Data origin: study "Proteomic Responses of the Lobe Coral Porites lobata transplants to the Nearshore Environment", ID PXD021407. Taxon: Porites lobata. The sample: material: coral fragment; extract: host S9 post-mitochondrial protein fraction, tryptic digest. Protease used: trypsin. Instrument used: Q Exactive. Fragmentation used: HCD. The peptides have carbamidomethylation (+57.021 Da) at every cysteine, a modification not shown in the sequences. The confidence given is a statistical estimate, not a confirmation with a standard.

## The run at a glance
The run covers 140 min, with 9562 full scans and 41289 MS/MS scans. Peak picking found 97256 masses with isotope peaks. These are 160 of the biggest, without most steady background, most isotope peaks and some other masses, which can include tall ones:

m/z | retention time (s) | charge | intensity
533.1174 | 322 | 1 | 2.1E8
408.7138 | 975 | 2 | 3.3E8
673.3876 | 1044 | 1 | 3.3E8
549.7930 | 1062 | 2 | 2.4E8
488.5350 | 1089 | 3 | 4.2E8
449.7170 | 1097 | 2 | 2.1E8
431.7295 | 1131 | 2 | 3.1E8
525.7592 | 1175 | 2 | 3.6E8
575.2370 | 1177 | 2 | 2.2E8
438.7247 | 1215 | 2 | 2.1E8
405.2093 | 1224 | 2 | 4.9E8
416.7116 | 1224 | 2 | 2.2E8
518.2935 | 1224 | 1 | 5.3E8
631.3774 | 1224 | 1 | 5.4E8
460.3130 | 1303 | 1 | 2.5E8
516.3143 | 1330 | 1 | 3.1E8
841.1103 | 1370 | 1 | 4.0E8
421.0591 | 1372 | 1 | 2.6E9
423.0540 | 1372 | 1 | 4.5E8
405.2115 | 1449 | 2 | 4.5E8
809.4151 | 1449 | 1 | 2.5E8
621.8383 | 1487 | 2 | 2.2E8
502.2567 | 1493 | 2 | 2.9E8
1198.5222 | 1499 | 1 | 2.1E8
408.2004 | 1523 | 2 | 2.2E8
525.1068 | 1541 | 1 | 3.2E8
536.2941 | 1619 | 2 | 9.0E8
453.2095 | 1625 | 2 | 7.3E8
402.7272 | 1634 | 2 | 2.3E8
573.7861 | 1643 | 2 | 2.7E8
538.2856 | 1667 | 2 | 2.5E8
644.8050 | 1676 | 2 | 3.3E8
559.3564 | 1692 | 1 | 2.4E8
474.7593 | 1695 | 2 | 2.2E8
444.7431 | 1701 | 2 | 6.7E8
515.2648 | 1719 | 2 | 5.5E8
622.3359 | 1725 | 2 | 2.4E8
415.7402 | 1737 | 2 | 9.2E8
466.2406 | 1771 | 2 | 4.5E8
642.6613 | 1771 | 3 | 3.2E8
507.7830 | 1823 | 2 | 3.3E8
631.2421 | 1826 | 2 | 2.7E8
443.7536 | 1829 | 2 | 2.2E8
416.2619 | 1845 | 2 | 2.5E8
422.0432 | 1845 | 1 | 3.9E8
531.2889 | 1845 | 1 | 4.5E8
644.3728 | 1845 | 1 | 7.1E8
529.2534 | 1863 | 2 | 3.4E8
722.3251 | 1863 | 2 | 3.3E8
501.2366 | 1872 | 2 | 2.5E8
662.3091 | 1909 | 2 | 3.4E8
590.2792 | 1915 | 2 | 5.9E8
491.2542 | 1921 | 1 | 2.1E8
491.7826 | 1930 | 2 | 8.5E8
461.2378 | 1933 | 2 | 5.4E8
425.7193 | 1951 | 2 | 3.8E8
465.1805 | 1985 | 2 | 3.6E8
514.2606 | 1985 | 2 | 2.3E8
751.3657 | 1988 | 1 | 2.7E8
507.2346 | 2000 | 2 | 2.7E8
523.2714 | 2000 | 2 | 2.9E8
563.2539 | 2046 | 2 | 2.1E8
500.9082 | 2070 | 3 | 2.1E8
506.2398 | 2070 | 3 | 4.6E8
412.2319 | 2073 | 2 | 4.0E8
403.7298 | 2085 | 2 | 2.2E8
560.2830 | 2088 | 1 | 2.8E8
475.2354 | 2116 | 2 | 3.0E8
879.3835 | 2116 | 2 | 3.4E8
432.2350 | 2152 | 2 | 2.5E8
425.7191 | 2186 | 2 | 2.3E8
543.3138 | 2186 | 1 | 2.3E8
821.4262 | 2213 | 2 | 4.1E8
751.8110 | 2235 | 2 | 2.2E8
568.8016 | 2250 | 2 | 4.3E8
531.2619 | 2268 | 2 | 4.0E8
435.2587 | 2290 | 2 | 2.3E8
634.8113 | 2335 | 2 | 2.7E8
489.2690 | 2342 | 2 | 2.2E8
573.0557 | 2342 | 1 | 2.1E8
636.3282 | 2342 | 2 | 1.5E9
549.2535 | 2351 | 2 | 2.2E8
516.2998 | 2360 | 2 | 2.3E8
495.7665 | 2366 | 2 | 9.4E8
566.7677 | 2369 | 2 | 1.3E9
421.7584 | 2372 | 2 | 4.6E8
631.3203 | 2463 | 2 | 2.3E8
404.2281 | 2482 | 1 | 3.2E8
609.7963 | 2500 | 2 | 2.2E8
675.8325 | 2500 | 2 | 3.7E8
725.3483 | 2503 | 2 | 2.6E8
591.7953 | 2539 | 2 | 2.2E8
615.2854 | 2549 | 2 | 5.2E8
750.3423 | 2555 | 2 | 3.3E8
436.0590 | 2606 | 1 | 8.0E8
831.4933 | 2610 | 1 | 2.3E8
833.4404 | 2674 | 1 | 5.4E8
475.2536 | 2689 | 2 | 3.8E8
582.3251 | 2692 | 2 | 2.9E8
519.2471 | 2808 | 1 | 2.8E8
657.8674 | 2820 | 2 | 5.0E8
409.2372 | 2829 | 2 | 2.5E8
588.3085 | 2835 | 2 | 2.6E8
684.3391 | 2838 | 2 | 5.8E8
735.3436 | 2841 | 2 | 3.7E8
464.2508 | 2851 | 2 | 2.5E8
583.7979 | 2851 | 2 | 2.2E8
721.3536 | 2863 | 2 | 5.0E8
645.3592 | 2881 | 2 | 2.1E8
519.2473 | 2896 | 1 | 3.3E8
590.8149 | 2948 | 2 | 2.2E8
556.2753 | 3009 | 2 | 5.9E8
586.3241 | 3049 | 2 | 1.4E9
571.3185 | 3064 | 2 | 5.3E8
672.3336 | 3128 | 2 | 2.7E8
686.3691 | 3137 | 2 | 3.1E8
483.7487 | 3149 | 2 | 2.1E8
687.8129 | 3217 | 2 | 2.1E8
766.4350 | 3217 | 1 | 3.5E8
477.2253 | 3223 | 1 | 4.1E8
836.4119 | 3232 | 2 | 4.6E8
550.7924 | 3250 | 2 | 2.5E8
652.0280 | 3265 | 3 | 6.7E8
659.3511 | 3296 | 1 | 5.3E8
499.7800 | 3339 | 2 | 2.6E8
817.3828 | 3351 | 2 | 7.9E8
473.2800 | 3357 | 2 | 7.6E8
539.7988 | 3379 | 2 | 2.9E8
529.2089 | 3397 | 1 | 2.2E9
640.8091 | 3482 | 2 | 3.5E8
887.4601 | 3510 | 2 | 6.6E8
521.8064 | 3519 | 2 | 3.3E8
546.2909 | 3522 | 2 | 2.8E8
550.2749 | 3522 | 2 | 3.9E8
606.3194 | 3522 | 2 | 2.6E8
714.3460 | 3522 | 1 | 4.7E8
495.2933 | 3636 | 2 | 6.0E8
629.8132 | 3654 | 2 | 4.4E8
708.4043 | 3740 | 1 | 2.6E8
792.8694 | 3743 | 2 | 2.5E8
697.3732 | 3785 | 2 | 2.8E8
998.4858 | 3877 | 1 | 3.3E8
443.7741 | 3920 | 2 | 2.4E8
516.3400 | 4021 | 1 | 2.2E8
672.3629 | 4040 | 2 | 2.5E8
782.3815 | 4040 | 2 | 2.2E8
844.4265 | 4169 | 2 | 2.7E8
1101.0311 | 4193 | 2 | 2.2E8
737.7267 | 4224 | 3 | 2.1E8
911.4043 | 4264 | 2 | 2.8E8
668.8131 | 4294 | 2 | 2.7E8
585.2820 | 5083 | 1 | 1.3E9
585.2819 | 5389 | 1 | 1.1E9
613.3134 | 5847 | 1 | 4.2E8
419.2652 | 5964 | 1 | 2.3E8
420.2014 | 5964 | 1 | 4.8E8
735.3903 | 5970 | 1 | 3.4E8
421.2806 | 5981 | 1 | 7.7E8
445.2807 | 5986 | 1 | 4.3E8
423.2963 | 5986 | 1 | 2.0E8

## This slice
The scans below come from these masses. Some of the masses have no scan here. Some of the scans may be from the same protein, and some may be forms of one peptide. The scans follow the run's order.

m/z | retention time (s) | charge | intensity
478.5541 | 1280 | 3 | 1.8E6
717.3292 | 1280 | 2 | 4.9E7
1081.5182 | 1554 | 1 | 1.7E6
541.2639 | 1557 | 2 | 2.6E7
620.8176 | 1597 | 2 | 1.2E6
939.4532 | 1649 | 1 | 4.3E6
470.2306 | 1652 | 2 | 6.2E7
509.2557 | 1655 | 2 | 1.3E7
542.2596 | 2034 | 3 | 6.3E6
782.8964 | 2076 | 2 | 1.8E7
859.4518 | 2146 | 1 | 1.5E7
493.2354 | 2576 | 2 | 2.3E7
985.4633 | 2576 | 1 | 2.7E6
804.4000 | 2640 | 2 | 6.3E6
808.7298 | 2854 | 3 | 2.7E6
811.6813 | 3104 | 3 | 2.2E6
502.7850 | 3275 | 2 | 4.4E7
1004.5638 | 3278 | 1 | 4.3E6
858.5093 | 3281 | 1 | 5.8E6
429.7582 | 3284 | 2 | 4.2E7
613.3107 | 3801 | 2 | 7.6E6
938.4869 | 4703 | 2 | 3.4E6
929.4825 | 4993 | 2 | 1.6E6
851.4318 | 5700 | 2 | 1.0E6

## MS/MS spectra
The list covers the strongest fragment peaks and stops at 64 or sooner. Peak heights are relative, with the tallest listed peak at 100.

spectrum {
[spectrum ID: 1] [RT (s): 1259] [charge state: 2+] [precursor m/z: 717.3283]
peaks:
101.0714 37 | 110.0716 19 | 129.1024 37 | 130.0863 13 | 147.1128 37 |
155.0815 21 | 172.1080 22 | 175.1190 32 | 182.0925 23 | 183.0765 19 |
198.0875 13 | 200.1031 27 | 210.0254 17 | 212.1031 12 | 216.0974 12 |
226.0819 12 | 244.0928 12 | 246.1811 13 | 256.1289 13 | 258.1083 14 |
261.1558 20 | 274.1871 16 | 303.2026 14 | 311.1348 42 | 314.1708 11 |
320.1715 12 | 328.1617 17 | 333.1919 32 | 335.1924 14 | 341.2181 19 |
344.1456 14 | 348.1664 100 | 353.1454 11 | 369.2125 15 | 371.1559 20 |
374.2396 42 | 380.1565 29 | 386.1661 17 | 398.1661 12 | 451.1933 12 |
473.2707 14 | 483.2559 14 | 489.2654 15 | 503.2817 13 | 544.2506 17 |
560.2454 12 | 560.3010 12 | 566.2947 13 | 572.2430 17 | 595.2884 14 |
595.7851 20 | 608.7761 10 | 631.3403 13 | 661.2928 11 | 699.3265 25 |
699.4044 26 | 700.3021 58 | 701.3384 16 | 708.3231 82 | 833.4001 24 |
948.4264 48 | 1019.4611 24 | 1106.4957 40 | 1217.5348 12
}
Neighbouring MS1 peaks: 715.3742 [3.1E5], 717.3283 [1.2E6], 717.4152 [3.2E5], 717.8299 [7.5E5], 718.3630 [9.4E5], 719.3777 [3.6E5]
Identified fragments: 147.1128 y1 +K, 246.1811 y2 +V, 303.2026 y3 +G, 374.2396 y4 +A, 489.2654 y5 +D, 560.3010 y6 +A, 631.3403 y7 +A, 833.4001 y9 +DS, 948.4264 y10 +D, 1019.4611 y11 +A, 1106.4957 y12 +S, 200.1031 b2 +QA, 328.1617 b3 +Q, 129.1024 y1-H2O, 130.0863 y1-NH3, 1217.5348 y13-NH3, 608.7761 y13-H2O++, 182.0925 b2-H2O, 183.0765 b2-NH3, 311.1348 b3-NH3, 398.1661 b4-NH3, 101.0714 a1, 172.1080 a2, 708.3231 parent-H2O++, 198.0875 int(QS-H2O), 216.0974 int(QS), 244.0928 int(DAG), 258.1083 int(AAD)
Candidate peptides:
1) QAQSADDSAADAGVK [99%]

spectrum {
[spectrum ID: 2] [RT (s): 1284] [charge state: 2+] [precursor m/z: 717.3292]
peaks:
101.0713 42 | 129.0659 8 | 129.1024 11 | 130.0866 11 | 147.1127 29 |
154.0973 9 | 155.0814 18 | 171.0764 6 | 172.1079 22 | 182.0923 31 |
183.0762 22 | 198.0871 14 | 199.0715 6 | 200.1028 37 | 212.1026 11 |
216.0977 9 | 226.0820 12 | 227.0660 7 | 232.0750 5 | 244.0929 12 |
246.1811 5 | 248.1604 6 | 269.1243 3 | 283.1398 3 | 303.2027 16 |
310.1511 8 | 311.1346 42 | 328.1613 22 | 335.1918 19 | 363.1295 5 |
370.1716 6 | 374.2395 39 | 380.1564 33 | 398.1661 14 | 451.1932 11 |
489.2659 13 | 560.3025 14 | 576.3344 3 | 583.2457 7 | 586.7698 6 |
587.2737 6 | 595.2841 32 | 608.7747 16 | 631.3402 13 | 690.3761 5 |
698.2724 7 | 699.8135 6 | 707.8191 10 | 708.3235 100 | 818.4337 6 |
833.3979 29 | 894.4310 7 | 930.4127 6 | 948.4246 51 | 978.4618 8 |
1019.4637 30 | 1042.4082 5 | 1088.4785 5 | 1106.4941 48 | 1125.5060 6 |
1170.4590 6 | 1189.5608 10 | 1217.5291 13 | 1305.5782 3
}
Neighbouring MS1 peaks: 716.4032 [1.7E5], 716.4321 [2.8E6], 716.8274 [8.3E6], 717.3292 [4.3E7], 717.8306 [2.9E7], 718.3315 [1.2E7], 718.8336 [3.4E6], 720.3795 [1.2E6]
The same precursor as scan 1 and at about the same time. The peaks in common include that scan's y4, y5, y6, y7, y9, y10, y11 and y12.
Identified fragments: 147.1127 y1 +K, 246.1811 y2 +V, 303.2027 y3 +G, 374.2395 y4 +A, 489.2659 y5 +D, 560.3025 y6 +A, 631.3402 y7 +A, 833.3979 y9 +DS, 948.4246 y10 +D, 1019.4637 y11 +A, 1106.4941 y12 +S, 200.1028 b2 +QA, 328.1613 b3 +Q, 129.1024 y1-H2O, 130.0866 y1-NH3, 930.4127 y10-H2O, 1088.4785 y12-H2O, 1217.5291 y13-NH3, 608.7747 y13-H2O++, 182.0923 b2-H2O, 183.0762 b2-NH3, 310.1511 b3-H2O, 311.1346 b3-NH3, 398.1661 b4-NH3, 583.2457 b6-H2O, 698.2724 b7-H2O, 1042.4082 b11-H2O, 1170.4590 b13-H2O, 101.0713 a1, 172.1079 a2, 708.3235 parent-H2O++, 129.0659 int(AG), 198.0871 int(QS-H2O), 216.0977 int(QS)
Candidate peptides:
1) QAQSADDSAADAGVK [99%]
Looks chimeric with: QDPNCQNQLSTK/2 at m/z 716.83, with 244.0929 b2, 248.1604 y2, 335.1918 y3, 576.3344 y5, 690.3761 y6, 818.4337 y7, 978.4618 y8, 1189.5608 y10

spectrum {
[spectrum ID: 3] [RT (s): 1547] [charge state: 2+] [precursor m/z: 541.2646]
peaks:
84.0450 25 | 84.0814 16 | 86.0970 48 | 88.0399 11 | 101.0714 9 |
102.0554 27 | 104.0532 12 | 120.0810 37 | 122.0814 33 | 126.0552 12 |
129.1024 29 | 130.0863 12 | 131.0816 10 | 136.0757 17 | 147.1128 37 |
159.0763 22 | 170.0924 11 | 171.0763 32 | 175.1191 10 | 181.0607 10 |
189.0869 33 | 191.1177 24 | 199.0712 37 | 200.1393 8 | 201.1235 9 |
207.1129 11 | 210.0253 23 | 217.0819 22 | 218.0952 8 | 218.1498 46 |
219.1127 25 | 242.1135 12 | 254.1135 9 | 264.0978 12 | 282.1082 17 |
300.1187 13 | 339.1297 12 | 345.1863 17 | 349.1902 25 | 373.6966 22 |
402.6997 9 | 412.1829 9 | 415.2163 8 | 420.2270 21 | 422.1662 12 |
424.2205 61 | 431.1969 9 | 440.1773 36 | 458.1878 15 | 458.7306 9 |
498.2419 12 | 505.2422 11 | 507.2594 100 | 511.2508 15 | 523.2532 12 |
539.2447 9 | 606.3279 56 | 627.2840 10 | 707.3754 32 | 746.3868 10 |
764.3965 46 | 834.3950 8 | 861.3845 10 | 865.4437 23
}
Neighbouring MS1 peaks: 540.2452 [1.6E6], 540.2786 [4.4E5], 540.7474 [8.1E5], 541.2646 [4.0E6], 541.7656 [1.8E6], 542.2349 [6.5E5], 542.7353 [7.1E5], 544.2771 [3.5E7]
Identified fragments: 147.1128 y1 +K, 218.1498 y2 +A, 349.1902 y3 +M, 420.2270 y4 +A, 507.2594 y5 +S, 606.3279 y6 +V, 707.3754 y7 +T, 764.3965 y8 +G, 865.4437 y9 +T, 217.0819 b2 +ES, 129.1024 y1-H2O, 130.0863 y1-NH3, 200.1393 y2-H2O, 201.1235 y2-NH3, 345.1863 y7-H2O++, 746.3868 y8-H2O, 373.6966 y8-H2O++, 424.2205 y9-H2O++, 199.0712 b2-H2O, 300.1187 b3-H2O, 458.1878 b5-H2O, 102.0554 a1, 189.0869 a2, 131.0816 int(TG-CO), 159.0763 int(TG), 84.0450 imm(E-H2O), 84.0814 imm(K-NH3), 104.0532 imm(M)
Candidate peptides:
1) ESTGTVSAMAK [99%]

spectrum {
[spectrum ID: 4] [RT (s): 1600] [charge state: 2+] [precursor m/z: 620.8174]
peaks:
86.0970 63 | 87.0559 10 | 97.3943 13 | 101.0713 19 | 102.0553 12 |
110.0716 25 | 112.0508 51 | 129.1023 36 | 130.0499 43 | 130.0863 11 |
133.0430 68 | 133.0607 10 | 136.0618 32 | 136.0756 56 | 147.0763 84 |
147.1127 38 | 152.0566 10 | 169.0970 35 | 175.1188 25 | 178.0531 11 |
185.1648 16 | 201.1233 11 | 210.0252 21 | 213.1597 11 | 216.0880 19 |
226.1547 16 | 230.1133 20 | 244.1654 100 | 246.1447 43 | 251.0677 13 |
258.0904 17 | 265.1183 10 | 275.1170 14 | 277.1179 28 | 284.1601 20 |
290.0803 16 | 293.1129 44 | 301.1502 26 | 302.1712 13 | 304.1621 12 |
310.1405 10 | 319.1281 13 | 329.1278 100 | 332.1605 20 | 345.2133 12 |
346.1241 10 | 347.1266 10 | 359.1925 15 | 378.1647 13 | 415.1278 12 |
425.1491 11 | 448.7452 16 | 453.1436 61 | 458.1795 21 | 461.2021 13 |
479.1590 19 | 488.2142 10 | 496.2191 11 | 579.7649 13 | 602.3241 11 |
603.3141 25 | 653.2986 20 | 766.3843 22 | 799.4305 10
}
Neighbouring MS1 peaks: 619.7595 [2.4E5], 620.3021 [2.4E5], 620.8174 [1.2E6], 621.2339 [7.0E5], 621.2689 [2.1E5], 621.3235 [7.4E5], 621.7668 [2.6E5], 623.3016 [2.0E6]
Identified fragments: 147.0763 y1 +Q, 246.1447 y2 +V, 653.2986 b6, 766.3843 b7 +I, 130.0499 y1-NH3, 86.0970 imm(L/I), 87.0559 imm(N), 101.0713 imm(Q), 110.0716 imm(H)
Candidate peptides:
1) TTHQNAITQVQ [55%]
2) something else [45%]

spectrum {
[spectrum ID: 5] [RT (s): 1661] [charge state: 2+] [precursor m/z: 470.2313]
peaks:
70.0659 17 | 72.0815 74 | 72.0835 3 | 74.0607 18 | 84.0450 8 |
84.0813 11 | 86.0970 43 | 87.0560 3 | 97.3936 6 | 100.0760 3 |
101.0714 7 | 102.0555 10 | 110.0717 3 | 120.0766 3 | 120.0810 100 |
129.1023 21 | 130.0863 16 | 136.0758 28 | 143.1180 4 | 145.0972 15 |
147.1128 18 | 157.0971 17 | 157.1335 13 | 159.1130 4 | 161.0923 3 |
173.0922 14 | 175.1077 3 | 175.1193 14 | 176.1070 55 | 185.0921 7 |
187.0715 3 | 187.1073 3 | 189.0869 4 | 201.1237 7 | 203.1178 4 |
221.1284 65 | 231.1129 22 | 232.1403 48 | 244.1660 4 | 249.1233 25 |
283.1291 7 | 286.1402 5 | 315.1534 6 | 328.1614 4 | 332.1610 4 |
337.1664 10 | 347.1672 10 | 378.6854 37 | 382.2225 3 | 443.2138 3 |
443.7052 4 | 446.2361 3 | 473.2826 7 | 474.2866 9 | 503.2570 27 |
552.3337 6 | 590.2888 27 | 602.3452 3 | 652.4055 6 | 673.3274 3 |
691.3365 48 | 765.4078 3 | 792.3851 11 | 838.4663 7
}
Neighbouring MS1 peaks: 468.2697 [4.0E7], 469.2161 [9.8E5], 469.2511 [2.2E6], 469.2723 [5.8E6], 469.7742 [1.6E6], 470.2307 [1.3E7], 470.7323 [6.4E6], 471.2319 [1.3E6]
Identified fragments: 175.1193 y1 +R, 232.1403 y2 +G, 347.1672 y3 +D, 446.2361 y4 +V, 503.2570 y5 +G, 590.2888 y6 +S, 691.3365 y7 +T, 792.3851 y8 +T, 249.1233 b2 +FT, 673.3274 y7-H2O, 337.1664 y7-H2O++, 231.1129 b2-H2O, 332.1610 b3-H2O, 221.1284 a2, 129.1023 int(GV-CO), 157.0971 int(GV), 161.0923 int(TS-CO), 189.0869 int(TS), 72.0815 imm(V), 74.0607 imm(T), 120.0810 imm(F)
Candidate peptides:
1) FTTSGVDGR [99%]

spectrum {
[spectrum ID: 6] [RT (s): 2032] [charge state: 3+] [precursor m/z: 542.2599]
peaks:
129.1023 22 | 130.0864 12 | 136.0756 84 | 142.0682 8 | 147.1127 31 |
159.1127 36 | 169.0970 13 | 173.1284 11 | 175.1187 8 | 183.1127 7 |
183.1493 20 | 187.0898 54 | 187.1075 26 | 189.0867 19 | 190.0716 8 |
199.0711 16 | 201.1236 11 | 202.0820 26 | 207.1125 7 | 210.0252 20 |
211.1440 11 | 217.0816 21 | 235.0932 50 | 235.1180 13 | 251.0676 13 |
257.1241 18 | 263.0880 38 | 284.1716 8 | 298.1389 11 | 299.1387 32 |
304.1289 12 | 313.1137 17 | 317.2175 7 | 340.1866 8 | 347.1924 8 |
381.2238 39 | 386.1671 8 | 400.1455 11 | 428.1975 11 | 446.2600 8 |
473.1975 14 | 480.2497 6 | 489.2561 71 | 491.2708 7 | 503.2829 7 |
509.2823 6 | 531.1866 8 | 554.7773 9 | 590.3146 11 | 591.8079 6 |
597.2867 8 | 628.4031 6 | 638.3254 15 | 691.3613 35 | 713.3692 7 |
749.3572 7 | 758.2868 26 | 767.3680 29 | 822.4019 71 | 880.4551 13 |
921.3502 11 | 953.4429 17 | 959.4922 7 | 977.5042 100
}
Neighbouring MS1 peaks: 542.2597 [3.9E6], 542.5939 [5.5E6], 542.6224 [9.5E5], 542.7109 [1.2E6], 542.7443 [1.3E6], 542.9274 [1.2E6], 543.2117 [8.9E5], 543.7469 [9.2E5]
Identified fragments: 147.1127 y1 +K, 284.1716 y2 +H, 381.2238 y3 +P, 509.2823 y4 +Q, 638.3254 y5 +E, 767.3680 y6 +E, 880.4551 y7 +L, 977.5042 y8 +P, 489.2561 y8++, 554.7773 y9++ +M, 187.1075 b2 +VS, 129.1023 y1-H2O, 130.0864 y1-NH3, 491.2708 y4-H2O, 749.3572 y6-H2O, 959.4922 y8-H2O, 480.2497 y8-H2O++, 169.0970 b2-H2O, 298.1389 b3-H2O, 159.1127 a2, 202.0820 int(SGG), 340.1866 int(PLE), 597.2867 int(PLEEQ)
Candidate peptides:
1) VSESGGMPLEEQPHK [99%]

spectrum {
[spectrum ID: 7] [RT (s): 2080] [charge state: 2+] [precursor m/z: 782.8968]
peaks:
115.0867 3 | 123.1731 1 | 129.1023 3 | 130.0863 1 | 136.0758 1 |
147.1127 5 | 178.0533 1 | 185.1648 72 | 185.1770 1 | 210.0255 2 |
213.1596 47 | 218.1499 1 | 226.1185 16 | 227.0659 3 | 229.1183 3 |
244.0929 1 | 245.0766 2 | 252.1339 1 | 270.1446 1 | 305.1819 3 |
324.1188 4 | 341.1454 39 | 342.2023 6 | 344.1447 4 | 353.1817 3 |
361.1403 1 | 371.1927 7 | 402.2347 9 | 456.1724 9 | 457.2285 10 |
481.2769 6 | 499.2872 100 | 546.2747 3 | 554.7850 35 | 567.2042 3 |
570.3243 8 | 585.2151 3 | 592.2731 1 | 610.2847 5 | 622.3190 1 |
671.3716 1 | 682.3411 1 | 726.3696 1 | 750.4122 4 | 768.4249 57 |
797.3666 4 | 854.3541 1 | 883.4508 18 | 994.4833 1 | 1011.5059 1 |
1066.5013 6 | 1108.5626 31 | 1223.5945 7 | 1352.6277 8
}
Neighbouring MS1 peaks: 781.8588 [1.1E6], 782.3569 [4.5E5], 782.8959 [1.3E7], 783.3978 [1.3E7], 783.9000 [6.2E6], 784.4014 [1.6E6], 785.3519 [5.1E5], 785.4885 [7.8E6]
Identified fragments: 147.1127 y1 +K, 218.1499 y2 +A, 305.1819 y3 +S, 402.2347 y4 +P, 499.2872 y5 +P, 570.3243 y6 +A, 671.3716 y7 +T, 768.4249 y8 +P, 883.4508 y9 +D, 1011.5059 y10 +Q, 1108.5626 y11 +P, 554.7850 y11++, 1223.5945 y12 +D, 1352.6277 y13 +E, 213.1596 b2 +LV, 342.2023 b3 +E, 457.2285 b4 +D, 682.3411 b6 +PQ, 797.3666 b7 +D, 1066.5013 b10 +PTA, 129.1023 y1-H2O, 130.0863 y1-NH3, 481.2769 y5-H2O, 750.4122 y8-H2O, 994.4833 y10-NH3, 546.2747 y11-NH3++, 185.1648 a2, 226.1185 int(PQ), 227.0659 int(ED-H2O), 229.1183 int(VE), 244.0929 int(QD), 245.0766 int(ED), 252.1339 int(PTA-H2O), 270.1446 int(PTA), 341.1454 int(DPQ), 344.1447 int(VED), 353.1817 int(APPS), 456.1724 int(DPQD), 610.2847 int(PQDPTA)
Candidate peptides:
1) LVEDPQDPTAPPSAK [99%]

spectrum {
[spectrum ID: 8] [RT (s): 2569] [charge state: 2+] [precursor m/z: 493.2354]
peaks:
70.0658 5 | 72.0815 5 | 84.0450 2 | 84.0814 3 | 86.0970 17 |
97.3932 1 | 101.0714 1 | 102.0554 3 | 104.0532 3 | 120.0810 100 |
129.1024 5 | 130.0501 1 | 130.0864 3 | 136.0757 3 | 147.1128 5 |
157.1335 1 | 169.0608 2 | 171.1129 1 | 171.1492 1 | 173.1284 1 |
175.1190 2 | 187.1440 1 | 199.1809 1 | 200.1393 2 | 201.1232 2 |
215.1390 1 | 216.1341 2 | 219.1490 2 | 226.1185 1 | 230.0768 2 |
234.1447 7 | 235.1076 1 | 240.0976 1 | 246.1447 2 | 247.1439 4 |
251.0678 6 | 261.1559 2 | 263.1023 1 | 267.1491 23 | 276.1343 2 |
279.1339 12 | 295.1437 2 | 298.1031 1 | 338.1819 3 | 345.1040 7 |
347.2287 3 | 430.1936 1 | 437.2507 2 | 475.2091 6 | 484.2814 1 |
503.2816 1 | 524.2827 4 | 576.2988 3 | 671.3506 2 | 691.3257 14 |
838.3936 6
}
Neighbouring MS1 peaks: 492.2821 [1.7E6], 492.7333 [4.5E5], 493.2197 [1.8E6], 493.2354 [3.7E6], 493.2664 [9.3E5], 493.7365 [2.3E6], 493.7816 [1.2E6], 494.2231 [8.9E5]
Identified fragments: 147.1128 y1 +K, 234.1447 y2 +S, 347.2287 y3 +I, 576.2988 y5 +ND, 691.3257 y6 +D, 838.3936 y7 +F, 295.1437 b2 +FF, 129.1024 y1-H2O, 130.0864 y1-NH3, 216.1341 y2-H2O, 267.1491 a2, 173.1284 int(IS-CO), 201.1232 int(IS), 230.0768 int(DN), 235.1076 int(FD-CO), 263.1023 int(FD), 345.1040 int(DND), 430.1936 int(NDIS), 84.0814 imm(K-NH3), 86.0970 imm(L/I), 120.0810 imm(F)
Candidate peptides:
1) FFDNDISK [99%]

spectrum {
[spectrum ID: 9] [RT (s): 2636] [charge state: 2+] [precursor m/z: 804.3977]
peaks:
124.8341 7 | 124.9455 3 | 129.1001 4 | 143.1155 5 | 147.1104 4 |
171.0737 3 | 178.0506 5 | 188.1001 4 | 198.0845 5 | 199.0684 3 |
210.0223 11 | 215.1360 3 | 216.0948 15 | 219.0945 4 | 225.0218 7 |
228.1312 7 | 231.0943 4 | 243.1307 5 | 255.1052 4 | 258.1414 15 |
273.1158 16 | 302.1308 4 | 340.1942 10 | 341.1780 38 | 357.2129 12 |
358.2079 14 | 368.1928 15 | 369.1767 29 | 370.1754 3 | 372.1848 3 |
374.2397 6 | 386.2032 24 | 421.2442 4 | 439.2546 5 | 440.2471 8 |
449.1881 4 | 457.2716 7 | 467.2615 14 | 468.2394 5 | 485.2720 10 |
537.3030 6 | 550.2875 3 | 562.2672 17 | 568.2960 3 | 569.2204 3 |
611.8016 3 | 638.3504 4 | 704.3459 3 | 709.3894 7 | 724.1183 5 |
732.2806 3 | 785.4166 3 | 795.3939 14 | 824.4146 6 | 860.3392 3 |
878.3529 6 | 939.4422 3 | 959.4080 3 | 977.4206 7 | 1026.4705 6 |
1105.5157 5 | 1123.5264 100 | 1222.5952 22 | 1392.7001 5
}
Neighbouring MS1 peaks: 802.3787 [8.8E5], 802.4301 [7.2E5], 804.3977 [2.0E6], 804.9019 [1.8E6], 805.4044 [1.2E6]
Identified fragments: 147.1104 y1 +K, 374.2397 y3 +QV, 537.3030 y4 +Y, 638.3504 y5 +T, 709.3894 y6 +A, 824.4146 y7 +D, 939.4422 y8 +D, 1026.4705 y9 +S, 1123.5264 y10 +P, 562.2672 y10++, 1222.5952 y11 +V, 611.8016 y11++, 1392.7001 y13 +GI, 216.0948 b2 +QS, 273.1158 b3 +G, 386.2032 b4 +I, 485.2720 b5 +V, 357.2129 y3-NH3, 1105.5157 y10-H2O, 198.0845 b2-H2O, 199.0684 b2-NH3, 255.1052 b3-H2O, 368.1928 b4-H2O, 369.1767 b4-NH3, 467.2615 b5-H2O, 188.1001 a2, 358.2079 a4, 795.3939 parent-H2O++
Candidate peptides:
1) QSGIVPSDDATYQVK [99%]

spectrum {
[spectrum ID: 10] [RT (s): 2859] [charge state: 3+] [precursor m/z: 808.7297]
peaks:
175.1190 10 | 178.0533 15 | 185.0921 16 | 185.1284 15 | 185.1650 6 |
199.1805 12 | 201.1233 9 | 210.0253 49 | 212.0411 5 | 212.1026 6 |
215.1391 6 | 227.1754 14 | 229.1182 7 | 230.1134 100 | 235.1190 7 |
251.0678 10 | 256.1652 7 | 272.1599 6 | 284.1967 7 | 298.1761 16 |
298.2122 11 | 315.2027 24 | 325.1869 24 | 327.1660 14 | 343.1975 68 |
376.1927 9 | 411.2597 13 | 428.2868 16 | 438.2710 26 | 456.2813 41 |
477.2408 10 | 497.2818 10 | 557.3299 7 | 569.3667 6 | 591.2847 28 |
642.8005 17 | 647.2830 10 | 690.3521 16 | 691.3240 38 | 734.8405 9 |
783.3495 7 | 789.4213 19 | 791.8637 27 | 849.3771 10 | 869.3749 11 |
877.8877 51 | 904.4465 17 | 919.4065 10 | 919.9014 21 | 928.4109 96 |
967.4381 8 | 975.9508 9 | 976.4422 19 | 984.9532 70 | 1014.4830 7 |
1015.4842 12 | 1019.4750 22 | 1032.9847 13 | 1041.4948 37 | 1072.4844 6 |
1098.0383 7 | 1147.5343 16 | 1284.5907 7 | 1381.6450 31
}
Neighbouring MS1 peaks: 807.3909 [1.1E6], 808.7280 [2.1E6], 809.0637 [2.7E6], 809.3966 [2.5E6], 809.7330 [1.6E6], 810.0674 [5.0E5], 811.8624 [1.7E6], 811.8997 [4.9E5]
Identified fragments: 175.1190 y1 +R, 376.1927 y3 +NS, 477.2408 y4 +T, 591.2847 y5 +N, 690.3521 y6 +V, 789.4213 y7 +V, 904.4465 y8 +D, 1019.4750 y9 +D, 1147.5343 y10 +Q, 1284.5907 y11 +H, 642.8005 y11++, 1381.6450 y12 +P, 691.3240 y12++, 734.8405 y13++ +S, 791.8637 y14++ +N, 849.3771 y15++ +D, 877.8877 y16++ +G, 928.4109 y17++ +T, 984.9532 y18++ +I, 1041.4948 y19++ +L, 1098.0383 y20++ +L, 230.1134 b3 +SAA, 343.1975 b4 +L, 456.2813 b5 +L, 569.3667 b6 +I, 783.3495 y14-NH3++, 869.3749 y16-NH3++, 919.4065 y17-H2O++, 919.9014 y17-NH3++, 975.9508 y18-H2O++, 976.4422 y18-NH3++, 1032.9847 y19-NH3++, 212.1026 b3-H2O, 325.1869 b4-H2O, 438.2710 b5-H2O, 315.2027 a4, 428.2868 a5, 185.0921 int(SP), 185.1284 int(AL), 199.1805 int(LL-CO), 215.1391 int(IT), 227.1754 int(LL), 235.1190 int(PH), 256.1652 int(AAL), 272.1599 int(ITG), 298.2122 int(ALL)
Candidate peptides:
1) SAALLITGDNSPHQDDVVNTNSR [99%]

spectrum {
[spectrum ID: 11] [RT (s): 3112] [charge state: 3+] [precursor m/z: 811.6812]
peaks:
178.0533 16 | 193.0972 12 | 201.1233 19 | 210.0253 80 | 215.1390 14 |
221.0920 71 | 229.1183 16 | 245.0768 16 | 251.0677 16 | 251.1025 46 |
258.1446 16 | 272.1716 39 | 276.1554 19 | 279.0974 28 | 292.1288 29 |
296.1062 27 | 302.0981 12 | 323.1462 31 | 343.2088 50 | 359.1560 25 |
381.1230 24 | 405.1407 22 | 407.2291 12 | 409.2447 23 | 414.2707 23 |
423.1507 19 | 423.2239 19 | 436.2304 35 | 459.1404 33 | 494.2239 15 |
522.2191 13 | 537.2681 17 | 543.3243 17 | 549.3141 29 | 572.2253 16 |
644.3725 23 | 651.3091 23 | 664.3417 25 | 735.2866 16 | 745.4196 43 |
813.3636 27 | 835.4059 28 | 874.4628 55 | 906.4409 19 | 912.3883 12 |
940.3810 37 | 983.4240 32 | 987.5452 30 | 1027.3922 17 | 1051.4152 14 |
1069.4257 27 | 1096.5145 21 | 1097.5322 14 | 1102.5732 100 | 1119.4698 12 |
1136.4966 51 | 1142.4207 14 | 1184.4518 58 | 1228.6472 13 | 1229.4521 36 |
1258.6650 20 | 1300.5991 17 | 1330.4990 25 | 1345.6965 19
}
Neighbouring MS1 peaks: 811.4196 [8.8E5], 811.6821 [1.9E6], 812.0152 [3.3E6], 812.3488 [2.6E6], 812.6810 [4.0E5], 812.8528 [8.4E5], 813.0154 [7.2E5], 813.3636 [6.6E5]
Identified fragments: 276.1554 y2 +EK, 423.2239 y3 +F, 537.2681 y4 +N, 651.3091 y5 +N, 940.3810 y7 +EC, 1069.4257 y8 +E, 1184.4518 y9 +D, 323.1462 b3 +NAH, 436.2304 b4 +I, 549.3141 b5 +L, 664.3417 b6 +D, 835.4059 b8 +GN, 906.4409 b9 +A, 1136.4966 b11 +DD, 258.1446 y2-H2O, 1051.4152 y8-H2O, 1119.4698 b11-NH3, 302.0981 int(ADD)
Candidate peptides:
1) NAHILDGNADDLDEECNNFEK [99%]

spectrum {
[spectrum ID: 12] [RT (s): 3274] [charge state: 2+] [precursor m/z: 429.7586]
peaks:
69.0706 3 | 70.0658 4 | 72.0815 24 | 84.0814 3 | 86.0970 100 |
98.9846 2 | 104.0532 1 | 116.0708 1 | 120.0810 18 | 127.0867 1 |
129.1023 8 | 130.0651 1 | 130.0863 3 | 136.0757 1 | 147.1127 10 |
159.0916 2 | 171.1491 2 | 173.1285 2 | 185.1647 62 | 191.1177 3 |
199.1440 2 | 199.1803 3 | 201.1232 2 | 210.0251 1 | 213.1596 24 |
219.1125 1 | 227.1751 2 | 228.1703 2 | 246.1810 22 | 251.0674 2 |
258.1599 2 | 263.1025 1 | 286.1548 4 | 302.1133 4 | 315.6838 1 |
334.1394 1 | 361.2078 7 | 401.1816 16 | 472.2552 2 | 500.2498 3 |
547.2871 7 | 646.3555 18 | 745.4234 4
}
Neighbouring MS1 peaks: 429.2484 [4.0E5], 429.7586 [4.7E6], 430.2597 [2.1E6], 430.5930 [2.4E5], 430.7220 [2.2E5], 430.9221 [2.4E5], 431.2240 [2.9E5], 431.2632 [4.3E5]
Identified fragments: 147.1127 y1 +K, 246.1810 y2 +V, 361.2078 y3 +D, 547.2871 y4 +W, 646.3555 y5 +V, 745.4234 y6 +V, 213.1596 b2 +IV, 129.1023 y1-H2O, 130.0863 y1-NH3, 228.1703 y2-H2O, 185.1647 a2, 171.1491 int(VV-CO), 199.1440 int(VV), 258.1599 int(VW-CO), 286.1548 int(VW), 302.1133 int(WD), 401.1816 int(VWD), 500.2498 int(VVWD), 72.0815 imm(V), 84.0814 imm(K-NH3), 86.0970 imm(L/I), 159.0916 imm(W)
Candidate peptides:
1) IVVWDVK [99%]

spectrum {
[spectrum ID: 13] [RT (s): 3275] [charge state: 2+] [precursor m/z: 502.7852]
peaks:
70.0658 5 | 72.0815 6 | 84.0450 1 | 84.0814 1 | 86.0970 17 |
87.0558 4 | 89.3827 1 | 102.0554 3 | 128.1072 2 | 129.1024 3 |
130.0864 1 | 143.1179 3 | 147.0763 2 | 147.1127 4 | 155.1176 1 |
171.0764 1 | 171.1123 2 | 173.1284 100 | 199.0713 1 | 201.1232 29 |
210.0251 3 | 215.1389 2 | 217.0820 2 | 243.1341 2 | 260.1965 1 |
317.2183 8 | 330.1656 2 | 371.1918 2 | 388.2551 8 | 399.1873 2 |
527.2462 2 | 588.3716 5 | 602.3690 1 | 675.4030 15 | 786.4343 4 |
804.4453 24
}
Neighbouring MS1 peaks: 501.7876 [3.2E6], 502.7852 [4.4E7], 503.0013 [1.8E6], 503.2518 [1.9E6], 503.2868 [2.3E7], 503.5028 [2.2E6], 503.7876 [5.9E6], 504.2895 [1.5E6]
Identified fragments: 147.1127 y1 +K, 260.1965 y2 +L, 317.2183 y3 +G, 388.2551 y4 +A, 588.3716 y6 +SI, 675.4030 y7 +S, 804.4453 y8 +E, 201.1232 b2 +SL, 330.1656 b3 +E, 129.1024 y1-H2O, 130.0864 y1-NH3, 786.4343 y8-H2O, 399.1873 b4-H2O, 173.1284 a2, 143.1179 int(GL-CO), 171.1123 int(GL), 199.0713 int(ES-H2O), 215.1389 int(LE-CO), 217.0820 int(ES), 243.1341 int(LE), 84.0450 imm(E-H2O), 84.0814 imm(K-NH3), 86.0970 imm(L/I), 102.0554 imm(E)
Candidate peptides:
1) SLESSIAGLK [99%]

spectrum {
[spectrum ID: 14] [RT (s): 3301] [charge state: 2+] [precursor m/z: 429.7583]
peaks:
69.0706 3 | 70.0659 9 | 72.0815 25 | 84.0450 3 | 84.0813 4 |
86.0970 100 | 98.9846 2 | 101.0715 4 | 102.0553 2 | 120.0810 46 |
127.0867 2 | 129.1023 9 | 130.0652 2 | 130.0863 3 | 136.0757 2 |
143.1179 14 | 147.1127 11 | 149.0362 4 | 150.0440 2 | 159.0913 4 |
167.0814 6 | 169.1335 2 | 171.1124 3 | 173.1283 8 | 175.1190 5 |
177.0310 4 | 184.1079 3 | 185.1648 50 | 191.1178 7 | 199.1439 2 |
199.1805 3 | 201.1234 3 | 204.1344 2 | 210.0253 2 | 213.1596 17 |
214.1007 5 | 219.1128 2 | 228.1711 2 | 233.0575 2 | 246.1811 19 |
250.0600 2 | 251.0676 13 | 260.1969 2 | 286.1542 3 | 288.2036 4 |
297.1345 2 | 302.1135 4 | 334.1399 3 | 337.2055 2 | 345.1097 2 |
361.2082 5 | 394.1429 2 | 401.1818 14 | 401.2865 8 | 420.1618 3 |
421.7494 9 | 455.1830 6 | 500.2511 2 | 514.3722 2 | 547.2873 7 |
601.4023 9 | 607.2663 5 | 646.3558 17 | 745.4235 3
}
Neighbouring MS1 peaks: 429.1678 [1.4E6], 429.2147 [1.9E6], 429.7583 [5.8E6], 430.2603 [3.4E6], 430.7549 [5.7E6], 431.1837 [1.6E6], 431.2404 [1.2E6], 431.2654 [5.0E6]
Same precursor as scan 12 and at about the same time. Recurring here: that scan's b2, y1, y2, y3, y4, y5 and y6.
Identified fragments: 147.1127 y1 +K, 246.1811 y2 +V, 361.2082 y3 +D, 547.2873 y4 +W, 646.3558 y5 +V, 745.4235 y6 +V, 213.1596 b2 +IV, 129.1023 y1-H2O, 130.0863 y1-NH3, 228.1711 y2-H2O, 185.1648 a2, 199.1439 int(VV), 286.1542 int(VW), 302.1135 int(WD), 401.1818 int(VWD), 500.2511 int(VVWD), 72.0815 imm(V), 84.0813 imm(K-NH3), 86.0970 imm(L/I), 159.0913 imm(W)
Candidate peptides:
1) IVVWDVK [99%]

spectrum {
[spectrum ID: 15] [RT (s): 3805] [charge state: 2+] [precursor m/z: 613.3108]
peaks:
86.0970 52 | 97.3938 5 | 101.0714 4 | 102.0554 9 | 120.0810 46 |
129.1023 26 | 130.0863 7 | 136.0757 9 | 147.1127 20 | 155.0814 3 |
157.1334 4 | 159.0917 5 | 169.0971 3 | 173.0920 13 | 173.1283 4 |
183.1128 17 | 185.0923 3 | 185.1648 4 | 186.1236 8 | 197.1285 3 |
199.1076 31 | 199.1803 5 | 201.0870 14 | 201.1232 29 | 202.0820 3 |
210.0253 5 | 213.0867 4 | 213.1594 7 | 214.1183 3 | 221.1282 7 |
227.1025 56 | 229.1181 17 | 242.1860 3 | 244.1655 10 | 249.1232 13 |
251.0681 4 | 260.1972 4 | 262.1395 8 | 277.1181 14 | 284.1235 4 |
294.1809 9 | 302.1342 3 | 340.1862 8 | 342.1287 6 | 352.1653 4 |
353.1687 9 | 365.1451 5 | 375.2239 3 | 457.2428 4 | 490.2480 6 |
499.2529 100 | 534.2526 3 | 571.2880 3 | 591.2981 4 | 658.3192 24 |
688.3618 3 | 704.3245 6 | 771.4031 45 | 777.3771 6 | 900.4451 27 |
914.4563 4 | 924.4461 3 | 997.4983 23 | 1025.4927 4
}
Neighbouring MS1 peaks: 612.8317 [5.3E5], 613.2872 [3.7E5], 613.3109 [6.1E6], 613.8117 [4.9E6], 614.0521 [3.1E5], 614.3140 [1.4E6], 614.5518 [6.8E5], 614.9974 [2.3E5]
Identified fragments: 147.1127 y1 +K, 294.1809 y2 +F, 457.2428 y3 +Y, 571.2880 y4 +N, 658.3192 y5 +S, 771.4031 y6 +I, 900.4451 y7 +E, 997.4983 y8 +P, 499.2529 y8++, 229.1181 b2 +LD, 129.1023 y1-H2O, 130.0863 y1-NH3, 490.2480 y8-H2O++, 201.1232 a2, 185.0923 int(DP-CO), 199.1076 int(PE-CO), 202.0820 int(SN), 213.0867 int(DP), 227.1025 int(PE), 340.1862 int(PEI), 342.1287 int(DPE), 365.1451 int(SNY), 704.3245 int(PEISNY), 86.0970 imm(L/I), 102.0554 imm(E), 120.0810 imm(F), 136.0757 imm(Y)
Candidate peptides:
1) LDPEISNYFK [99%]

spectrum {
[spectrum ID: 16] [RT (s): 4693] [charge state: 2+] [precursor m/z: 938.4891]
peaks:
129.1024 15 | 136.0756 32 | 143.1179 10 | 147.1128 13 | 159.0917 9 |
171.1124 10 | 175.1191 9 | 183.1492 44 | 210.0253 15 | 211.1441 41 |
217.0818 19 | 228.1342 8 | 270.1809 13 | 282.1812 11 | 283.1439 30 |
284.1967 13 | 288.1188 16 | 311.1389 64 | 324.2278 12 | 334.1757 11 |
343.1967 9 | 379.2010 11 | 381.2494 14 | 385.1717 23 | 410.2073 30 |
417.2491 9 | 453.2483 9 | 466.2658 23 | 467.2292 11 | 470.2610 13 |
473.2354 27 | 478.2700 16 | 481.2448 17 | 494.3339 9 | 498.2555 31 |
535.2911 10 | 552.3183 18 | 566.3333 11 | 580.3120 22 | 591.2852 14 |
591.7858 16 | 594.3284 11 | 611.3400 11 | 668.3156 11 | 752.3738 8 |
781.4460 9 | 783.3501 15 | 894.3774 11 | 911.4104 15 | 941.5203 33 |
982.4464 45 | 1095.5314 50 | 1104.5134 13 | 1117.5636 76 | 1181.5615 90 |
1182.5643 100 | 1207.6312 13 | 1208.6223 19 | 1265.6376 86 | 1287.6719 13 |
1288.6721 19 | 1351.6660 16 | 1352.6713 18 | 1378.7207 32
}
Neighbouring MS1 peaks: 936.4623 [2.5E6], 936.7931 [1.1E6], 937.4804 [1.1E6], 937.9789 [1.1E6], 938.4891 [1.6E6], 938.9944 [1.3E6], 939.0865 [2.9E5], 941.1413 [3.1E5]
Identified fragments: 175.1191 y1 +R, 752.3738 y6, 1181.5615 y11, 591.2852 y11++, 1351.6660 y13 +GL, 311.1389 b2 +YF, 410.2073 b3 +V, 580.3120 b5 +LG, 1117.5636 y11-CH4SO, 1287.6719 y13-CH4SO, 283.1439 a2, 552.3183 a5, 270.1809 int(VLG), 284.1967 int(LGL), 381.2494 int(LGLP), 417.2491 int(FVLG), 136.0756 imm(Y), 591.7858 y11++ isotope, 1182.5643 y11 isotope, 1288.6721 y13-CH4SO isotope, 1352.6713 y13 isotope
Candidate peptides:
1) YFVLGLPTGSSPLGM(+15.99)YR with an M+2 precursor [50%]
2) YFVLGLPTGSSP(+15.99)LGMYR with an M+2 precursor [15%]
3) something else [35%]

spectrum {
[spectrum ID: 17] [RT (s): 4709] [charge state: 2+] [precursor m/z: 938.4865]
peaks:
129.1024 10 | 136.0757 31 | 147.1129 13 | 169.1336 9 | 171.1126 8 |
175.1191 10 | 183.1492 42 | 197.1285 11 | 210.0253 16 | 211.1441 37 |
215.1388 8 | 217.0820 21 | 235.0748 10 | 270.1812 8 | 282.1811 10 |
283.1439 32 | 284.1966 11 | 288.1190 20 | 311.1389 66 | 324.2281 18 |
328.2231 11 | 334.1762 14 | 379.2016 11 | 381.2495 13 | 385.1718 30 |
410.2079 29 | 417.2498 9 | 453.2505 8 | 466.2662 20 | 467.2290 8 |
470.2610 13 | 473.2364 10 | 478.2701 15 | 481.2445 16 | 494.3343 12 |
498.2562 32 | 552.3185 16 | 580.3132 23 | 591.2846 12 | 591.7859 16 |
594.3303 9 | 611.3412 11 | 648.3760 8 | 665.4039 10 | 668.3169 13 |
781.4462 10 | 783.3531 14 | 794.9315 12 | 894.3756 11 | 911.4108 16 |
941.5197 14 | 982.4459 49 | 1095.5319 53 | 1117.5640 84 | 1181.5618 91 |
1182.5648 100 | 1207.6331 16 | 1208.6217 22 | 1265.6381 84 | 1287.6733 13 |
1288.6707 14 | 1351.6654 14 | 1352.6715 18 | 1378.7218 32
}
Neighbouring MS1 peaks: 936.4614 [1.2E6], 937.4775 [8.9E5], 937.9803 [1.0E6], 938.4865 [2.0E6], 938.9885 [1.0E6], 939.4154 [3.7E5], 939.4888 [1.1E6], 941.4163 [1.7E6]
Identified fragments: 175.1191 y1 +R, 1181.5618 y11, 591.2846 y11++, 1351.6654 y13 +GL, 311.1389 b2 +YF, 410.2079 b3 +V, 580.3132 b5 +LG, 1117.5640 y11-CH4SO, 1287.6733 y13-CH4SO, 283.1439 a2, 552.3185 a5, 270.1812 int(VLG), 284.1966 int(LGL), 381.2495 int(LGLP), 417.2498 int(FVLG), 136.0757 imm(Y), 591.7859 y11++ isotope, 1182.5648 y11 isotope, 1288.6707 y13-CH4SO isotope, 1352.6715 y13 isotope
Candidate peptides:
1) YFVLGLPTGSSPLGM(+15.99)YR with an M+2 precursor [40%]
2) YFVLGLP(+15.99)TGSSPLGMYR with an M+2 precursor [10%]
3) YFVLGLPTGSSP(+15.99)LGMYR with an M+2 precursor [10%]
4) something else [40%]

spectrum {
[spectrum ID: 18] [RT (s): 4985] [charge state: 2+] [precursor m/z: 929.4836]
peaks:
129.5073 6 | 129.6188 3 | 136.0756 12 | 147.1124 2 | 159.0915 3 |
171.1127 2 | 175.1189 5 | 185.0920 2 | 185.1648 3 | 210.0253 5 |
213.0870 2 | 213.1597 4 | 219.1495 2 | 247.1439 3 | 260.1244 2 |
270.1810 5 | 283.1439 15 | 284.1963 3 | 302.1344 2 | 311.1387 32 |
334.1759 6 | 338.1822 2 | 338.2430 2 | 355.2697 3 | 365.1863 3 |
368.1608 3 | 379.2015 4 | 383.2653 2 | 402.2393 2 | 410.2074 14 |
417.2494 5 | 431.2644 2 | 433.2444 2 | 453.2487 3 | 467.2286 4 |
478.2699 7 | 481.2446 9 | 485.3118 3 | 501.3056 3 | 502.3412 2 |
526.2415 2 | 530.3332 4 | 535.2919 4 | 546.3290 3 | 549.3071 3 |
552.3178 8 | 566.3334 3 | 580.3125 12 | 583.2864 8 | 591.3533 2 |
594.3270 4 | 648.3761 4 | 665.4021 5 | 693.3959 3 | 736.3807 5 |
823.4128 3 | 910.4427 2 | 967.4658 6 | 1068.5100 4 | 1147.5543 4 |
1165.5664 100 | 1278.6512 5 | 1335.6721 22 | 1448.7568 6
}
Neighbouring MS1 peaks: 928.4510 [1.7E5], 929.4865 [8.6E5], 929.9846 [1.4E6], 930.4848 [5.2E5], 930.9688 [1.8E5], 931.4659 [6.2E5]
Identified fragments: 175.1189 y1 +R, 338.1822 y2 +Y, 526.2415 y4 +GM, 736.3807 y6 +PL, 823.4128 y7 +S, 910.4427 y8 +S, 967.4658 y9 +G, 1068.5100 y10 +T, 1165.5664 y11 +P, 583.2864 y11++, 1278.6512 y12 +L, 1335.6721 y13 +G, 1448.7568 y14 +L, 311.1387 b2 +YF, 410.2074 b3 +V, 580.3125 b5 +LG, 693.3959 b6 +L, 1147.5543 y11-H2O, 283.1439 a2, 552.3178 a5, 665.4021 a6, 171.1127 int(LG), 185.0920 int(SP), 185.1648 int(VL-CO), 213.1597 int(VL), 219.1495 int(FV-CO), 247.1439 int(FV), 270.1810 int(VLG), 284.1963 int(LGL), 383.2653 int(VLGL), 417.2494 int(FVLG), 136.0756 imm(Y)
Candidate peptides:
1) YFVLGLPTGSSPLGMYR [99%]

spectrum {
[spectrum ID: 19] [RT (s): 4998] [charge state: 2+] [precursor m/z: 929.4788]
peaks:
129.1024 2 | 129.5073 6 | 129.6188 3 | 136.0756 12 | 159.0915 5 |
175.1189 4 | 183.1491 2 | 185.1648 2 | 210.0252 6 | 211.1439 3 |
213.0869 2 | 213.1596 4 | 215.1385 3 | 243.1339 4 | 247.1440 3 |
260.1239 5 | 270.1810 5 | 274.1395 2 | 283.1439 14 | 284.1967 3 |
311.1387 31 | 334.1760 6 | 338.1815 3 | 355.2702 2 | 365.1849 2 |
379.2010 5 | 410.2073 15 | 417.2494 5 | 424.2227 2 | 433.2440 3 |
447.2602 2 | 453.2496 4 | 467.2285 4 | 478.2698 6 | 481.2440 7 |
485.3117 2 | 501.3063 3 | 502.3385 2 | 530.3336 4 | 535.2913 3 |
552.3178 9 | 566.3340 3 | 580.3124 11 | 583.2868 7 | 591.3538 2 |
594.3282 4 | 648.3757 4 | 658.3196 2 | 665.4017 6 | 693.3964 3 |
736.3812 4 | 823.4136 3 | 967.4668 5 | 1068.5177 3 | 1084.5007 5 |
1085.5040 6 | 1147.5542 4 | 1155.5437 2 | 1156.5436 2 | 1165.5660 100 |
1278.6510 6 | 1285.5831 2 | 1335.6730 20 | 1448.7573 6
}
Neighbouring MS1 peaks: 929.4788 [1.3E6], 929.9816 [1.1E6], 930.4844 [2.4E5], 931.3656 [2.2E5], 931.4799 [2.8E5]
The same precursor as scan 18 and at about the same time. Recurring here: that scan's y7, y9, y10, y11, y11++, y12, y13 and y14.
Identified fragments: 175.1189 y1 +R, 338.1815 y2 +Y, 736.3812 y6, 823.4136 y7 +S, 967.4668 y9 +GS, 1068.5177 y10 +T, 1165.5660 y11 +P, 583.2868 y11++, 1278.6510 y12 +L, 1335.6730 y13 +G, 1448.7573 y14 +L, 311.1387 b2 +YF, 410.2073 b3 +V, 580.3124 b5 +LG, 693.3964 b6 +L, 1147.5542 y11-H2O, 283.1439 a2, 552.3178 a5, 665.4017 a6, 183.1491 int(LP-CO), 185.1648 int(VL-CO), 211.1439 int(LP), 213.1596 int(VL), 247.1440 int(FV), 270.1810 int(VLG), 284.1967 int(LGL), 417.2494 int(FVLG), 136.0756 imm(Y)
Candidate peptides:
1) YFVLGLPTGSSPLGMYR [99%]

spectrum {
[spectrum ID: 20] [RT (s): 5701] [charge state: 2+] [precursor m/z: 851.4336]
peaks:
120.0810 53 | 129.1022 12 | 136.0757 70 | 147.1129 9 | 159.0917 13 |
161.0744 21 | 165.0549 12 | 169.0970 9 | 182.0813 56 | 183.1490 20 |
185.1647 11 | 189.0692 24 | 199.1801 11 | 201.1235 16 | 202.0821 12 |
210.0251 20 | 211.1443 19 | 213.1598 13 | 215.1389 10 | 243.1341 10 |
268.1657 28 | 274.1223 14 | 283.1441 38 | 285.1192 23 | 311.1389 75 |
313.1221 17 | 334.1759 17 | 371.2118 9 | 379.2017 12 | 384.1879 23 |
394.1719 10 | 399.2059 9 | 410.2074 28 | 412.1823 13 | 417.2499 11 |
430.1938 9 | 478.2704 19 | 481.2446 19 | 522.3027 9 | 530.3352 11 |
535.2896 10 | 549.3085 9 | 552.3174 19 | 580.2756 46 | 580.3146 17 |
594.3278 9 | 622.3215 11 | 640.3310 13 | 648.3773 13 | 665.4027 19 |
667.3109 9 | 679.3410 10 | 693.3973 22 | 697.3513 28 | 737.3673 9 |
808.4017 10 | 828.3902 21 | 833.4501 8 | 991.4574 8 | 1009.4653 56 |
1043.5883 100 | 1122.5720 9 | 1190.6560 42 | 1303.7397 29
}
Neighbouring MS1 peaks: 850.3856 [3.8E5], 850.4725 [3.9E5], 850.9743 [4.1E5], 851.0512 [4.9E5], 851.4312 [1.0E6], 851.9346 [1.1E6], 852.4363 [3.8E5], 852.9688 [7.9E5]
Relative to scan 19, this peptide measures about 156.09 Da lighter. The peaks in common include that scan's b2, b3, b5 and b6. Shifted by that mass: scan 19's y7 to 667.3109 (y6 here), y11 to 1009.4653 (y10 here).
Identified fragments: 182.0813 y1 +Y, 313.1221 y2 +M, 580.2756 y5 +PLG, 667.3109 y6 +S, 1009.4653 y10, 311.1389 b2 +YF, 410.2074 b3 +V, 580.3146 b5 +LG, 693.3973 b6 +L, 991.4574 y10-H2O, 283.1441 a2, 552.3174 a5, 665.4027 a6, 268.1657 int(GLP), 399.2059 int(PLGM), 417.2499 int(FVLG), 430.1938 int(PTGSS), 120.0810 imm(F), 136.0757 imm(Y)
Candidate peptides:
1) YFVLGLPTGSSPLGMY [99%]

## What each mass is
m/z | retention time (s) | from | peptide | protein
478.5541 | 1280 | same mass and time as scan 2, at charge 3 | QAQSADDSAADAGVK | Actin-related protein 2/3 complex subunit (A0ABN8PHK3)
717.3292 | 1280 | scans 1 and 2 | QAQSADDSAADAGVK | Actin-related protein 2/3 complex subunit (A0ABN8PHK3)
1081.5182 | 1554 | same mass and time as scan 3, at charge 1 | ESTGTVSAMAK | Actin-related protein 2/3 complex subunit (A0ABN8PHK3)
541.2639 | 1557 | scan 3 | ESTGTVSAMAK | Actin-related protein 2/3 complex subunit (A0ABN8PHK3)
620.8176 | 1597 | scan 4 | TTHQNAITQVQ (uncertain) | Actin-related protein 2/3 complex subunit (A0ABN8PHK3), if the peptide is right
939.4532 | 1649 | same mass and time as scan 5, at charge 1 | FTTSGVDGR | Actin-related protein 2/3 complex subunit (A0ABN8PHK3)
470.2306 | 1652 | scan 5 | FTTSGVDGR | Actin-related protein 2/3 complex subunit (A0ABN8PHK3)
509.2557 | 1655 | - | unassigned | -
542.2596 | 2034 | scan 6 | VSESGGMPLEEQPHK | Protein NDRG3 (A0ABN8PTK9)
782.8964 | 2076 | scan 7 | LVEDPQDPTAPPSAK | Glucosamine-6-phosphate isomerase (A0ABN8MZ72)
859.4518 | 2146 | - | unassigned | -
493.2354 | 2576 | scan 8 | FFDNDISK | Glucosamine-6-phosphate isomerase (A0ABN8MZ72)
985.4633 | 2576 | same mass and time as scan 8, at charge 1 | FFDNDISK | Glucosamine-6-phosphate isomerase (A0ABN8MZ72)
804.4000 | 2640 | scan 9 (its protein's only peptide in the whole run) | QSGIVPSDDATYQVK | Uncharacterized protein (A0ABN8N5L6) (rests on one peptide)
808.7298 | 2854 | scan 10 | SAALLITGDNSPHQDDVVNTNSR | Protein NDRG3 (A0ABN8PTK9)
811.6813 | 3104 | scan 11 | NAHILDGNADDLDEECNNFEK | Glucosamine-6-phosphate isomerase (A0ABN8MZ72)
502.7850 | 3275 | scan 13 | SLESSIAGLK | Actin-related protein 2/3 complex subunit (A0ABN8PHK3)
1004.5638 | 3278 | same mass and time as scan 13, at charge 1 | SLESSIAGLK | Actin-related protein 2/3 complex subunit (A0ABN8PHK3)
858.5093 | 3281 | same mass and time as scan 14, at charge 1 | IVVWDVK | Actin-related protein 2/3 complex subunit (A0ABN8PHK3)
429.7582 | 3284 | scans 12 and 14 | IVVWDVK | Actin-related protein 2/3 complex subunit (A0ABN8PHK3)
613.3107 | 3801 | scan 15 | LDPEISNYFK | Protein NDRG3 (A0ABN8PTK9)
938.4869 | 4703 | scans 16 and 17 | YFVLGLPTGSSPLGM(+15.99)YR with an M+2 precursor (uncertain) | Glucosamine-6-phosphate isomerase (A0ABN8MZ72), if the peptide is right
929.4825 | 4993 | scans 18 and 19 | YFVLGLPTGSSPLGMYR | Glucosamine-6-phosphate isomerase (A0ABN8MZ72)
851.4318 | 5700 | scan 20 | YFVLGLPTGSSPLGMY | Glucosamine-6-phosphate isomerase (A0ABN8MZ72)

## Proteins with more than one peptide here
- Scans 1, 2, 3, 5, 12, 13 and 14: 5 peptides of Actin-related protein 2/3 complex subunit (PLOB_00043418, A0ABN8PHK3). These scans cover residues 296-306, 313-327 and 350-375 of its 377 residues. Scan 4 may belong here too.
- Scans 6, 10 and 15: 3 peptides of Protein NDRG3 (PLOB_00047286, A0ABN8PTK9). These scans cover residues 295-342 of its 372 residues.
- Scans 7, 8, 11, 18, 19 and 20: 5 peptides of Glucosamine-6-phosphate isomerase (PLOB_00043011, A0ABN8MZ72). These scans cover residues 34-50, 103-123, 173-180 and 265-279 of its 290 residues. Scans 16 and 17 may belong here too.